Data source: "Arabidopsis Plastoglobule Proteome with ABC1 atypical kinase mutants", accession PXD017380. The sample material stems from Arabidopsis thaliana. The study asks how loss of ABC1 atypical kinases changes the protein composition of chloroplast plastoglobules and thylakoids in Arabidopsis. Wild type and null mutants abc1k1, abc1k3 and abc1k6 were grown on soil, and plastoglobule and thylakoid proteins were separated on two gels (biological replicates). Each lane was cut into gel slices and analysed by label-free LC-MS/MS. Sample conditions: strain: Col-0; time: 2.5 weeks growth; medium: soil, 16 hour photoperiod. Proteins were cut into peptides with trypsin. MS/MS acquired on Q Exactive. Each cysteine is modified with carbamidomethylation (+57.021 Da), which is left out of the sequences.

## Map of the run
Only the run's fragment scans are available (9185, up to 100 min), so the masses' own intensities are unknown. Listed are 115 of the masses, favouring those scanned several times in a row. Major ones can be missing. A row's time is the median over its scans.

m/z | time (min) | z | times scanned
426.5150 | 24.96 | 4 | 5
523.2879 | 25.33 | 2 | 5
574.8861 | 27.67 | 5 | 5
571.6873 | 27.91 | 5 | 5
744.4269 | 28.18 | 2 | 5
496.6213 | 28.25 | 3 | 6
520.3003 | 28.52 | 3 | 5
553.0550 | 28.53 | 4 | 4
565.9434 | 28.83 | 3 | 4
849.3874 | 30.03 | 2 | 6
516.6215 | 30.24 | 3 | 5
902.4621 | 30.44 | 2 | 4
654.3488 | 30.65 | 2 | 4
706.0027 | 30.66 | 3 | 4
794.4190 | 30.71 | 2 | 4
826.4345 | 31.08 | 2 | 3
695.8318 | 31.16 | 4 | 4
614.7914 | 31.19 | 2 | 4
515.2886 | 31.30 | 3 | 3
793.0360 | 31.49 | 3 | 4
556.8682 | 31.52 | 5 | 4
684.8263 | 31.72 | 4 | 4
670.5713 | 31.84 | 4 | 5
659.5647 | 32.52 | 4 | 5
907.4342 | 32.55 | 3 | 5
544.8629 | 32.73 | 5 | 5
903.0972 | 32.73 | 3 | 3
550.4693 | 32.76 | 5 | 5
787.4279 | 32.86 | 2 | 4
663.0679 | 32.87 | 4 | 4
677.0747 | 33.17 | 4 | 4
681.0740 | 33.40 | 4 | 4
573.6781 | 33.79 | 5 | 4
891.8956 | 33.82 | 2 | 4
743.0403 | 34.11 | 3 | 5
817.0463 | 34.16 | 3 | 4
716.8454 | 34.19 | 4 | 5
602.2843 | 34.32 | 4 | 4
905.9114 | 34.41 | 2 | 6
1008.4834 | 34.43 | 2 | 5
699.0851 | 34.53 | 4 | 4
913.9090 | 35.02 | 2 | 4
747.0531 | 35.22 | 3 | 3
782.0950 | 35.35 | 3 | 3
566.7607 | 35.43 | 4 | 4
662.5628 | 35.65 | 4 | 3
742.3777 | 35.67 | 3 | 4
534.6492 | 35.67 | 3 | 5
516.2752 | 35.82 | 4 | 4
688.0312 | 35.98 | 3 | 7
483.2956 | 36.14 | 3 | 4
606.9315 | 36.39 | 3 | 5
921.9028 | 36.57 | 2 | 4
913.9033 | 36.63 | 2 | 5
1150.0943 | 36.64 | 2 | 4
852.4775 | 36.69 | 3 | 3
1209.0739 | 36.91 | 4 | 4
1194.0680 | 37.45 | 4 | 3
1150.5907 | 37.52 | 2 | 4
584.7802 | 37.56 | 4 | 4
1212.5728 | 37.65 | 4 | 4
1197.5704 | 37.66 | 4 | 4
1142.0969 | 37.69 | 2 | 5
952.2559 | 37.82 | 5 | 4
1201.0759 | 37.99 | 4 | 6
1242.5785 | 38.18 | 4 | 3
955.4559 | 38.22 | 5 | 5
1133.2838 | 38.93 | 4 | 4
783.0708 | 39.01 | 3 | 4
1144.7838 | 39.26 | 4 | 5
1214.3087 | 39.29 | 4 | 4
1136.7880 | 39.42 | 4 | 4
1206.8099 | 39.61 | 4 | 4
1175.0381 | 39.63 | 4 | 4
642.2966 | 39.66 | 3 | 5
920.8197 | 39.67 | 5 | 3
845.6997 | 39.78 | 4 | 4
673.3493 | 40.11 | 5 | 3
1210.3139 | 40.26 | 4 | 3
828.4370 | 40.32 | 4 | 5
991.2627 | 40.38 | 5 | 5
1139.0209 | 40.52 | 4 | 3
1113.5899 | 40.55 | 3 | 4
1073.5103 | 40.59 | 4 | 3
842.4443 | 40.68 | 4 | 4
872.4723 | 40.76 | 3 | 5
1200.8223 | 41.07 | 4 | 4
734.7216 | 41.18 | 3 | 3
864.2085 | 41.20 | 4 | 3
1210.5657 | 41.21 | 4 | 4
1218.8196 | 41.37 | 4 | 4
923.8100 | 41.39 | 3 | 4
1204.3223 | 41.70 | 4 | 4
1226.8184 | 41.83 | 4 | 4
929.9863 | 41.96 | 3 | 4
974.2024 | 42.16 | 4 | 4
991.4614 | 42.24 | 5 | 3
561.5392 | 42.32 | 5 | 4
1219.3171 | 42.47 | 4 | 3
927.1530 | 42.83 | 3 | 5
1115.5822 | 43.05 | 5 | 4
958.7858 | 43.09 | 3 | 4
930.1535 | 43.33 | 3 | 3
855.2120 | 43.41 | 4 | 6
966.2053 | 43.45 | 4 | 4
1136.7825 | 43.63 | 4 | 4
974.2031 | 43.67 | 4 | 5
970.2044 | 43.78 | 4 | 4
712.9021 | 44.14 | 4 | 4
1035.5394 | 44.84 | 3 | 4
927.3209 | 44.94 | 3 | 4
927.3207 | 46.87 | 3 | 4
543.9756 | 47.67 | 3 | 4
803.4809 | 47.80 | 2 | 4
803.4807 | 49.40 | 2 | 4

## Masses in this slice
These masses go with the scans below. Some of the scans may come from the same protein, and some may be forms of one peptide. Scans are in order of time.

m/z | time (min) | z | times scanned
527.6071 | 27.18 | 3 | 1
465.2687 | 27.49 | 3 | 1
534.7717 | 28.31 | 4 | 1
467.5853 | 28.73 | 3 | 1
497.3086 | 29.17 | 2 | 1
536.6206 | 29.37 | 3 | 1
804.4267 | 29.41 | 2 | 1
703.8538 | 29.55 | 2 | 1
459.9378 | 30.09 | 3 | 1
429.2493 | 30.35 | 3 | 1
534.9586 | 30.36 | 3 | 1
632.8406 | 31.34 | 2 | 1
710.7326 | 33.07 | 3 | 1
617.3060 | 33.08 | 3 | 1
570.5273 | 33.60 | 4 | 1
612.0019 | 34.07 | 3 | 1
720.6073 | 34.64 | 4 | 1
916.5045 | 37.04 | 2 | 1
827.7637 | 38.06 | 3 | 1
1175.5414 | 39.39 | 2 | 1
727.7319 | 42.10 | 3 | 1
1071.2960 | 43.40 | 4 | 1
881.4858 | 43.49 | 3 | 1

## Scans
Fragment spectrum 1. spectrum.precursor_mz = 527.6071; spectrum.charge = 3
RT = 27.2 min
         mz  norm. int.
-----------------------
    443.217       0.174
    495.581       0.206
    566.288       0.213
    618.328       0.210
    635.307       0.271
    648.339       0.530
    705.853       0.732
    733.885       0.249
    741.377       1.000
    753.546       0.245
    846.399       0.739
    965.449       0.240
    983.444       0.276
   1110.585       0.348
Sequence: VADALKHPNWNMGK (strong)
Peaks accounted for:
y5: 635.307
y11++: 648.339
y12++: 705.853
y13++: 741.377
y7: 846.399
y8: 983.444

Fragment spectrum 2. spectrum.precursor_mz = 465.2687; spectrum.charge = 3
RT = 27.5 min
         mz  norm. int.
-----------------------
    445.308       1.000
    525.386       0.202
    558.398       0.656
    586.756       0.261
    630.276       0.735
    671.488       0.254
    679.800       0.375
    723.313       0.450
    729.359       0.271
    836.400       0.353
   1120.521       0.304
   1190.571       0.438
Sequence: GM[Oxidation]FNKELIGKLK (strong)
Peaks accounted for:
y4: 445.308
y5: 558.398
y6: 671.488
b6: 723.313
b7: 836.400

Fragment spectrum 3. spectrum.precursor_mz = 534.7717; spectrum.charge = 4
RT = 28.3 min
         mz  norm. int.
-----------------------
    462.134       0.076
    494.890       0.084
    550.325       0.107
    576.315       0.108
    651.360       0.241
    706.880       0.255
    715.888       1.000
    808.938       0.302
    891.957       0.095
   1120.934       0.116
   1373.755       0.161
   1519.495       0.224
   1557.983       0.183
Sequence: DFEQSVEAQETRKQELAK (weak)
Peaks accounted for:
y11++: 651.360
y12-H2O++: 706.880
y12++: 715.888
y14++: 808.938

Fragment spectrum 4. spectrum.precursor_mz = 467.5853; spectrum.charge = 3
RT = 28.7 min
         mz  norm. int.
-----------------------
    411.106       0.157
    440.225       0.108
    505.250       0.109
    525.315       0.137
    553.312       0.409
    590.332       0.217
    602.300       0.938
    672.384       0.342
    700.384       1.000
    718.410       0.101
Sequence: GREPLFVPCTPK (strong)
Peaks accounted for:
b4: 440.225
y4: 505.250
a5: 525.315
b5: 553.312
y5: 602.300
a6: 672.384
b6: 700.384

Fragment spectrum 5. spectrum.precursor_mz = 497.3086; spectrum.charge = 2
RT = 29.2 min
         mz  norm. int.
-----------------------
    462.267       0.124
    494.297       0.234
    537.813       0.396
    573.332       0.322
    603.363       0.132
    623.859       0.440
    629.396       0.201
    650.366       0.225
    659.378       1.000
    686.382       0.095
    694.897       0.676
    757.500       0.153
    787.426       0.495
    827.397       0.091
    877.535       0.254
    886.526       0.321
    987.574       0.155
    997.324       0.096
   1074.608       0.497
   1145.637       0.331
Sequence: unassigned

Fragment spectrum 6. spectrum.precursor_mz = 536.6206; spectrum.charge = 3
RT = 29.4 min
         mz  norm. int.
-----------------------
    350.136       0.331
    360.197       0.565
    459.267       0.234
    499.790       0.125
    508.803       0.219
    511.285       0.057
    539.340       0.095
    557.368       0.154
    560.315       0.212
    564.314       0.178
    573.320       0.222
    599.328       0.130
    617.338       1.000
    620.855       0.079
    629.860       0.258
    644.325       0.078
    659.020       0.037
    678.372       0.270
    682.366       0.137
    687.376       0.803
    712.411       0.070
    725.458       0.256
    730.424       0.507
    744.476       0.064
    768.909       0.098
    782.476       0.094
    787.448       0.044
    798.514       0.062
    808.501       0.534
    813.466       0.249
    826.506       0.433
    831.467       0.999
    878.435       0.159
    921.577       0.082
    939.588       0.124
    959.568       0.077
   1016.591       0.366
Sequence: AYDLEGKTIGTVGAGR (very strong)
Peaks accounted for:
b3: 350.136
y4: 360.197
y5: 459.267
y11-H2O++: 499.790
y11++: 508.803
y6: 560.315
y12-H2O++: 564.314
y12++: 573.320
y7-H2O: 599.328
y7: 617.338
y13-H2O++: 620.855
y13++: 629.860
y14-H2O++: 678.372
y14++: 687.376
y8-H2O: 712.411
y8: 730.424
y15++: 768.909
y9-H2O: 813.466
y9: 831.467
b8: 878.435
y10: 959.568
y11: 1016.591

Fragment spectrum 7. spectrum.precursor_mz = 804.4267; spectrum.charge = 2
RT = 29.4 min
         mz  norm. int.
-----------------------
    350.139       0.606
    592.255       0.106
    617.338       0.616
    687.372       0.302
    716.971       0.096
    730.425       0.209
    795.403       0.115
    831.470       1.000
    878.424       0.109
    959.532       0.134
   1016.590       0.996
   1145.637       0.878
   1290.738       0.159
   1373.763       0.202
The same neutral mass as scan 6, in a different charge state and at about the same time. The peaks in common include scan 6's b3, b8, y7, y8, y9, y11 and y14++.
Sequence: AYDLEGKTIGTVGAGR (strong)
Peaks accounted for:
b3: 350.139
b5: 592.255
y7: 617.338
y14++: 687.372
y8: 730.425
prec-H2O++: 795.403
y9: 831.470
b8: 878.424
y11: 1016.590
y12: 1145.637
y14: 1373.763

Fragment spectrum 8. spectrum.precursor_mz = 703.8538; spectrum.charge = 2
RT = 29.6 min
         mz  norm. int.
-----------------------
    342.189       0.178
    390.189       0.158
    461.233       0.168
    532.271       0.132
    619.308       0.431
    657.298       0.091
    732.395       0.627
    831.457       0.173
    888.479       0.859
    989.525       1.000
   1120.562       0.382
Sequence: AGGTMTGVLSAANEK (very strong)
Peaks accounted for:
y4: 461.233
y5: 532.271
y6: 619.308
b8-H2O: 657.298
y7: 732.395
y8: 831.457
y9: 888.479
y10: 989.525
y11: 1120.562

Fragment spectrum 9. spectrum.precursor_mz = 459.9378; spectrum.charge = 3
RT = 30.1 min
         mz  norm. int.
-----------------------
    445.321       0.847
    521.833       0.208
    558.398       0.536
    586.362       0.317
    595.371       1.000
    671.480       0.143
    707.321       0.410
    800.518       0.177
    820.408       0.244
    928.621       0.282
Compared with scan 2, this peptide measures about 15.99 Da lighter. Shared peaks include scan 2's y5 and y6. Moved by the same mass: scan 2's b6 to 707.321, b7 to 820.408.
Sequence: GMFNKELIGKLK (very strong)
Peaks accounted for:
y4: 445.321
y9++: 521.833
y5: 558.398
y10-H2O++: 586.362
y10++: 595.371
y6: 671.480
b6: 707.321
y7: 800.518
b7: 820.408
y8: 928.621

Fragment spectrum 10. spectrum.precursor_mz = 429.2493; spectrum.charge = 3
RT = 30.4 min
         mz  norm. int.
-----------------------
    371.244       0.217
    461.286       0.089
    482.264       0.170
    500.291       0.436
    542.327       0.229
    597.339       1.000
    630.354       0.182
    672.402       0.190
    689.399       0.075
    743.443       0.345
Sequence: TVKVNFPEVPR (strong)
Peaks accounted for:
y3: 371.244
y4-H2O: 482.264
y4: 500.291
b5: 542.327
y5: 597.339
b6: 689.399

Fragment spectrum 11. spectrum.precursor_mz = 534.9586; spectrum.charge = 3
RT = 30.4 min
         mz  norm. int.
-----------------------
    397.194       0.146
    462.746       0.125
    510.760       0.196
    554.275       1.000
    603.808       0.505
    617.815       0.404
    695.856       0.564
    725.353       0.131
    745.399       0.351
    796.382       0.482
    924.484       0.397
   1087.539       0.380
Sequence: IVGVFYKANEYATK (very strong)
Peaks accounted for:
y8++: 462.746
y10++: 617.815
y12++: 695.856
y6: 725.353
y13++: 745.399
y7: 796.382
y8: 924.484
y9: 1087.539

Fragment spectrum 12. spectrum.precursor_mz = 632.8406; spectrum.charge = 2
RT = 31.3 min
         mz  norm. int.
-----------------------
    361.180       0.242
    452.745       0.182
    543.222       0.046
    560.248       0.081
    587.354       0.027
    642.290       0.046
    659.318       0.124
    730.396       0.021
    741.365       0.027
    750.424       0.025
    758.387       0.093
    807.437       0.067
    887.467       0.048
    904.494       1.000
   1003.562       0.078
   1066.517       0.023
Sequence: NFVPGYNQVVK (very strong)
Peaks accounted for:
b3: 361.180
y8++: 452.745
internal-PGYNQ: 560.248
y5: 587.354
internal-PGYNQV: 659.318
y6: 750.424
y7: 807.437
y8-NH3: 887.467
y8: 904.494
y9: 1003.562

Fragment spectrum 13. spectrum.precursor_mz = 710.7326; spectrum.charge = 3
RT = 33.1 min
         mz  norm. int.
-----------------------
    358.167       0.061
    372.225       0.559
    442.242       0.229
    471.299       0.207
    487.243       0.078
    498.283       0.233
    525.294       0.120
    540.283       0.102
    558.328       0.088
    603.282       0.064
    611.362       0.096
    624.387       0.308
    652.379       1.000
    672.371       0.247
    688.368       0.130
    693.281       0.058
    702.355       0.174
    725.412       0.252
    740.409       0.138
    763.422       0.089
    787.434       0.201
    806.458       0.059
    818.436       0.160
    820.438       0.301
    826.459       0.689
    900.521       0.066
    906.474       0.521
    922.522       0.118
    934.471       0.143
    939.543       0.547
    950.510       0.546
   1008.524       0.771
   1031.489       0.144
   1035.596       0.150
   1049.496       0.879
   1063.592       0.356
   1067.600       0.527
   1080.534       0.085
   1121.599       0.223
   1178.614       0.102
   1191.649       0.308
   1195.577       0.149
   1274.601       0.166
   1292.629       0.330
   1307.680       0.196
Sequence: DRAVPIPGSGLQLTNISHVR (very strong)
Peaks accounted for:
b4: 442.242
y4: 498.283
y9-H2O++: 525.294
internal-PGSGLQ: 540.283
y5: 611.362
a6: 624.387
b6: 652.379
y6: 725.412
y15-H2O++: 787.434
b8: 806.458
y7: 826.459
y8-NH3: 922.522
y8: 939.543
b10: 950.510
a11: 1035.596
b11: 1063.592
y9: 1067.600
b12: 1191.649

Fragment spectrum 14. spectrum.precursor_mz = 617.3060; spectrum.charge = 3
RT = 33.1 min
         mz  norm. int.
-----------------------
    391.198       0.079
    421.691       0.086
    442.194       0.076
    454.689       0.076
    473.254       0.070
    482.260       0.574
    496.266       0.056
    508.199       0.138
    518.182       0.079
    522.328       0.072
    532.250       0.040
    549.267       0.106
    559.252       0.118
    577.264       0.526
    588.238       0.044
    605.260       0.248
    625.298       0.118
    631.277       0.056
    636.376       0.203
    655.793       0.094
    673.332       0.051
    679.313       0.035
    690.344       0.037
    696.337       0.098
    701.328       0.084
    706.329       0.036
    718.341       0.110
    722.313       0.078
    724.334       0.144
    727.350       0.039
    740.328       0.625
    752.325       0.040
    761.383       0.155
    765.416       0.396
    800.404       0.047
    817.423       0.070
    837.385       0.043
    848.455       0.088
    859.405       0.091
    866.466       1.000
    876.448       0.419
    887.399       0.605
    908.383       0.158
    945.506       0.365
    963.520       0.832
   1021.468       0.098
Sequence: YFKGEDFPTENYIVK (very strong)
Peaks accounted for:
internal-NYI: 391.198
internal-PTEN: 442.194
y8-H2O++: 473.254
y8++: 482.260
y4: 522.328
internal-PTENY: 605.260
b5: 625.298
y5: 636.376
b11-H2O++: 655.793
y12++: 706.329
internal-PTENYI: 718.341
b6-H2O: 722.313
b6: 740.328
y13-H2O++: 761.383
y6: 765.416
y7-H2O: 848.455
a7: 859.405
y7: 866.466
b7: 887.399
y8-H2O: 945.506
y8: 963.520

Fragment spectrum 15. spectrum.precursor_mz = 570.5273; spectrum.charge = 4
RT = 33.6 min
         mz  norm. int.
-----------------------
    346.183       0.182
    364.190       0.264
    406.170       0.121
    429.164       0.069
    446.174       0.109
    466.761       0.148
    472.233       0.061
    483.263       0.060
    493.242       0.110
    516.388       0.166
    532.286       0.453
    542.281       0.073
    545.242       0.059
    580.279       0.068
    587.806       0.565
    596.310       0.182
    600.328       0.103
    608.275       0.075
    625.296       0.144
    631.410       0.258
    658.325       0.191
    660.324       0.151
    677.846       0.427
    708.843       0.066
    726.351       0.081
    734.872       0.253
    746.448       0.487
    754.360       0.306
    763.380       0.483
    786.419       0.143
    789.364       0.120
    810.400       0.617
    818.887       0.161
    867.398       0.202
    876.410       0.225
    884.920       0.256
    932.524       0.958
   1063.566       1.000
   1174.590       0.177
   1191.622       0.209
Sequence: IYSFNEGNYQMWDDKLKK (very strong)
Peaks accounted for:
b3-H2O: 346.183
b3: 364.190
y7++: 466.761
b4-H2O: 493.242
y4: 516.388
y8++: 532.286
y9-NH3++: 587.806
y9++: 596.310
b5-NH3: 608.275
b5: 625.296
y5: 631.410
y10++: 677.846
y11-NH3++: 726.351
y11++: 734.872
y6: 746.448
y12++: 763.380
y13-H2O++: 818.887
y14-NH3++: 876.410
y14++: 884.920
y7: 932.524
y8: 1063.566
y9-NH3: 1174.590
y9: 1191.622

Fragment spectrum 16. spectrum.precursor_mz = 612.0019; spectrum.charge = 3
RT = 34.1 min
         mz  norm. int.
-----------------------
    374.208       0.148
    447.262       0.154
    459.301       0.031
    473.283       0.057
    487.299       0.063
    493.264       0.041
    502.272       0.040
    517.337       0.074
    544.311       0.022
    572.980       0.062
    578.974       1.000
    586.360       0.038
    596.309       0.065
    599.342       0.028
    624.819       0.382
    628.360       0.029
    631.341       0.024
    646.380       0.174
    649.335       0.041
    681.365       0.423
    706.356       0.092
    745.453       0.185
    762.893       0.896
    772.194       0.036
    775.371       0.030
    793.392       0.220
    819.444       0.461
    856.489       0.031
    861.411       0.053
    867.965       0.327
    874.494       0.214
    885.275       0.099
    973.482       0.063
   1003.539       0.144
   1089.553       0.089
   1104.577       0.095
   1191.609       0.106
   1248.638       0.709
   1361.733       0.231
Sequence: VPLYIGSTEEVEKLEK (very strong)
Peaks accounted for:
internal-PLY: 374.208
internal-LYIG: 447.262
b4: 473.283
y8-H2O++: 493.264
y8++: 502.272
y4: 517.337
b5: 586.360
y10++: 596.309
y11++: 624.819
y5-H2O: 628.360
y5: 646.380
y12++: 681.365
y6: 745.453
y13++: 762.893
y14++: 819.444
y7-H2O: 856.489
y15++: 867.965
y7: 874.494
y8: 1003.539
b10: 1089.553
y9: 1104.577
y10: 1191.609
y11: 1248.638
y12: 1361.733

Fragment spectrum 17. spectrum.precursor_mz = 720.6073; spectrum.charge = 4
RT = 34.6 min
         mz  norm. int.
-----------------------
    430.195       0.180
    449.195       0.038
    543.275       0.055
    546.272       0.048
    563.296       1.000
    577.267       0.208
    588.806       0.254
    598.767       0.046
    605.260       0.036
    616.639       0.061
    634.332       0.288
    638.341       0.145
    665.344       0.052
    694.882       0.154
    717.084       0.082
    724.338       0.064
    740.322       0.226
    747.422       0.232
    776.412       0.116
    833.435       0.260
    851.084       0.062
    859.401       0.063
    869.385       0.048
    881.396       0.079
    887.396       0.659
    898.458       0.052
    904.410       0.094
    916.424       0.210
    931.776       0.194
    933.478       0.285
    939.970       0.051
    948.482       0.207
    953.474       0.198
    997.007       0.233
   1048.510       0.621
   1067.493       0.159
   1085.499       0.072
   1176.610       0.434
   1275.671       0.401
Against scan 14, the neutral mass is about 1029.50 Da heavier. The peaks in common include scan 14's b6 and b7. Shifted by that mass, divided by the ion's charge: scan 14's y8++ to 997.007 (y17++ here).
Sequence: YFKGEDFPTENYIVKDGELAPQYR (very strong)
Peaks accounted for:
internal-KGED: 430.195
y4-NH3: 546.272
y4: 563.296
y10++: 588.806
b10-H2O++: 598.767
internal-PTENY: 605.260
y5: 634.332
y11++: 638.341
y12++: 694.882
b6: 740.322
y6: 747.422
y13++: 776.412
y14++: 833.435
a7: 859.401
b7-H2O: 869.385
b7: 887.396
y8: 933.478
y16-NH3++: 939.970
y16++: 948.482
y17++: 997.007
y9: 1048.510
b9-H2O: 1067.493
b9: 1085.499
y10: 1176.610
y11: 1275.671

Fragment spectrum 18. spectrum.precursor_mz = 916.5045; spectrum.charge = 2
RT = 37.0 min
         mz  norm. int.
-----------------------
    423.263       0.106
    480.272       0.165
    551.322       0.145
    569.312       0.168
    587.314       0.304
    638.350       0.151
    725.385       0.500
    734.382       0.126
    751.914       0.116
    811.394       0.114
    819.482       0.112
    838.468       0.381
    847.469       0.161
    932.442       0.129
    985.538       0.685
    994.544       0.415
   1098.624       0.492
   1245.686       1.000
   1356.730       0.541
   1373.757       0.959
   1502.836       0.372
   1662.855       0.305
Sequence: SSGVKQFLFISSAGIYK (very strong)
Peaks accounted for:
y3: 423.263
y4: 480.272
y5: 551.322
b6-H2O: 569.312
b6: 587.314
y6: 638.350
y7: 725.385
b7: 734.382
y8: 838.468
b8: 847.469
y9: 985.538
b9: 994.544
y10: 1098.624
y11: 1245.686
y12-NH3: 1356.730
y12: 1373.757

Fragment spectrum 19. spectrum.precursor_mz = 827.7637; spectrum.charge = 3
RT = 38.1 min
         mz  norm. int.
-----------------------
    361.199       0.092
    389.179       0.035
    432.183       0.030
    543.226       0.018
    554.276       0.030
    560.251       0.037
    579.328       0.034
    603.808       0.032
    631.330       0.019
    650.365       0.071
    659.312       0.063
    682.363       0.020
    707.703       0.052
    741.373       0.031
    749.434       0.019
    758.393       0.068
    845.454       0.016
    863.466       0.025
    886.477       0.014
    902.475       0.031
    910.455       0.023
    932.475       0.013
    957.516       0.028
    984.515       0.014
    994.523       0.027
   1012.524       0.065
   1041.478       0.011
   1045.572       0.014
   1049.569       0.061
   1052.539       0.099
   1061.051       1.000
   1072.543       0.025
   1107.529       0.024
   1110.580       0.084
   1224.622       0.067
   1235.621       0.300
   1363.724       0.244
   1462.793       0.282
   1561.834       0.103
Sequence: NFVPGYNQVVKGEWNVAGIAYR (very strong)
Peaks accounted for:
internal-PGYNQ: 560.251
y5: 579.328
y6: 650.365
y12++: 682.363
y19+++: 707.703
y7: 749.434
y15++: 845.454
y8: 863.466
y16++: 902.475
y18++: 1012.524
y9: 1049.569
y19-NH3++: 1052.539
y19++: 1061.051
b20++: 1072.543
y20++: 1110.580
y11: 1235.621
y12: 1363.724
y13: 1462.793
y14: 1561.834

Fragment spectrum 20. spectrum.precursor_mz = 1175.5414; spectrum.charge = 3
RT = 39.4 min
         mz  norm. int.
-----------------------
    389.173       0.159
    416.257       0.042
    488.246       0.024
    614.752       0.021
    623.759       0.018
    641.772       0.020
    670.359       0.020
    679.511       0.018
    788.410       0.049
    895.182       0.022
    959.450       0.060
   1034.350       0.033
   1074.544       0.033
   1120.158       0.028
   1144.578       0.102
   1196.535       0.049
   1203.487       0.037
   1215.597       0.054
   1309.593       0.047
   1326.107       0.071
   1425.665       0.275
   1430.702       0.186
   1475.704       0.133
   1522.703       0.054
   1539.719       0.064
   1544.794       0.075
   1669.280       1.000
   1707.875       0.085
Sequence: no peptide assigned

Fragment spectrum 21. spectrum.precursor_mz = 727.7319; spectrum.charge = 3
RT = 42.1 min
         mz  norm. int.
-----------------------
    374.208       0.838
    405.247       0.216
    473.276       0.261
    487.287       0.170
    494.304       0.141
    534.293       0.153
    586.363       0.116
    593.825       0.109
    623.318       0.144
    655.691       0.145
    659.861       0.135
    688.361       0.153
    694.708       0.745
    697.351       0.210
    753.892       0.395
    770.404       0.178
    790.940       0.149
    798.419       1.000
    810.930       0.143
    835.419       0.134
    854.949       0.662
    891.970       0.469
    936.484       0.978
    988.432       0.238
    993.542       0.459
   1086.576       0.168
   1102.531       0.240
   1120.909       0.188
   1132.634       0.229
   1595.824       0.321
Compared with scan 16, this peptide measures about 347.19 Da heavier. Shared peaks include that scan's b4 and b5. Moved by the same mass, divided by the ion's charge: scan 16's y11 to 1595.824 (y14 here), y11++ to 798.419 (y14++ here), y12++ to 854.949 (y15++ here), y13++ to 936.484 (y16++ here).
Sequence: VPLYIGSTEEVEKLEKYLA (strong)
Peaks accounted for:
internal-PLY: 374.208
b4: 473.276
y4: 494.304
internal-LEKY: 534.293
b5: 586.363
y18+++: 694.708
y14++: 798.419
y15++: 854.949
y16++: 936.484
y8: 993.542
y14: 1595.824

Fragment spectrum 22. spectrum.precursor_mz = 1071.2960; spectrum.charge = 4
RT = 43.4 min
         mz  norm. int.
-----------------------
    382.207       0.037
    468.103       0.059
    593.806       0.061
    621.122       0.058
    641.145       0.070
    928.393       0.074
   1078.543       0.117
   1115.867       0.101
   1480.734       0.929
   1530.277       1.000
Sequence: TVWGNPANVANVVGGETFDVVLDNN[Deamidated]GKDLDTVRPVVDWAK (weak); or TVWGNPANVANVVGGETFDVVLDN[Deamidated]NGKDLDTVRPVVDWAK (very weak)
Peaks accounted for (first sequence):
internal-PANV: 382.207
y19++: 1078.543
y27++: 1480.734
y28++: 1530.277

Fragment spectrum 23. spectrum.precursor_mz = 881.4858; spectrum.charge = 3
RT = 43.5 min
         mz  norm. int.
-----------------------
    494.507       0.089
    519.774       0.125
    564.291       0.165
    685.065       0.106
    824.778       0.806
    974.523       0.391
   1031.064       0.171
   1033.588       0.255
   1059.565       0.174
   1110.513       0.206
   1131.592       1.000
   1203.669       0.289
Sequence: GLPLGSGLGSSAASAAAAAVAVNEIFGRK (weak)
Peaks accounted for:
y27+++: 824.778
y21++: 974.523
y22++: 1031.064
y9: 1033.588
y23++: 1059.565
y25++: 1131.592
y11: 1203.669

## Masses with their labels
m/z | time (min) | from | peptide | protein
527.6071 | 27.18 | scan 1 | VADALKHPNWNMGK | DXR
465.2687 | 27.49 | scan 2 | GM[Oxidation]FNKELIGKLK | FDH1
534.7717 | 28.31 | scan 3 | DFEQSVEAQETRKQELAK (uncertain) | VHA-C, if the peptide is right
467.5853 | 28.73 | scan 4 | GREPLFVPCTPK | FOLD4 (or a close relative)
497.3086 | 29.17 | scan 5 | unlabelled | -
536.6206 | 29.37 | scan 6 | AYDLEGKTIGTVGAGR | FDH1
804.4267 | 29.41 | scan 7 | AYDLEGKTIGTVGAGR | FDH1
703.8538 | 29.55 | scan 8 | AGGTMTGVLSAANEK | DXR
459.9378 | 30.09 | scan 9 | GMFNKELIGKLK | FDH1
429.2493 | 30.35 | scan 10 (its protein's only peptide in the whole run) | TVKVNFPEVPR | CP33 (rests on one peptide)
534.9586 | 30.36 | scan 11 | IVGVFYKANEYATK | FDH1
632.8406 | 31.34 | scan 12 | NFVPGYNQVVK | FDH1
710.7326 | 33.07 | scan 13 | DRAVPIPGSGLQLTNISHVR | CSP41A
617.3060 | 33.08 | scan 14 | YFKGEDFPTENYIVK | FDH1
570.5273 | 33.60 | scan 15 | IYSFNEGNYQMWDDKLKK | CFBP1
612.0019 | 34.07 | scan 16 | VPLYIGSTEEVEKLEK | CFBP1
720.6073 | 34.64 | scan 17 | YFKGEDFPTENYIVKDGELAPQYR | FDH1
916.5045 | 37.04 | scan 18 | SSGVKQFLFISSAGIYK | CSP41A
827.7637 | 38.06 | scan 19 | NFVPGYNQVVKGEWNVAGIAYR | FDH1
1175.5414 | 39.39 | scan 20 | unlabelled | -
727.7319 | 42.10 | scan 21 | VPLYIGSTEEVEKLEKYLA | CFBP1
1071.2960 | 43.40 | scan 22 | TVWGNPANVANVVGGETFDVVLDNN[Deamidated]GKDLDTVRPVVDWAK (only a guess) | CSP41A, if the peptide is right
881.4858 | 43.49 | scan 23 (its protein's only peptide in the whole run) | GLPLGSGLGSSAASAAAAAVAVNEIFGRK (uncertain) | HSK, if the peptide is right (rests on one peptide)

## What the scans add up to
- Scans 1 and 8: 2 peptides of 1-deoxy-D-xylulose 5-phosphate reductoisomerase, chloroplastic (DXR, Q9XFS9). These scans cover residues 272-285 and 399-413 of its 477 residues.
- Scans 2, 6, 7, 9, 11, 12, 14, 17 and 19: 7 peptides of Formate dehydrogenase, chloroplastic/mitochondrial (FDH1, Q9S7E4). These scans cover residues 38-51, 170-207, 269-280 and 361-384 of its 384 residues.
- Scans 13 and 18: 2 peptides of Chloroplast stem-loop binding protein of 41 kDa a, chloroplastic (CSP41A, Q9LYA9). These scans cover residues 181-197 and 258-277 of its 406 residues. Scan 22 may belong here too.
- Scans 15, 16 and 21: 3 peptides of Fructose-1,6-bisphosphatase 1, chloroplastic (CFBP1, P25851). These scans cover residues 293-310 and 399-417 of its 417 residues.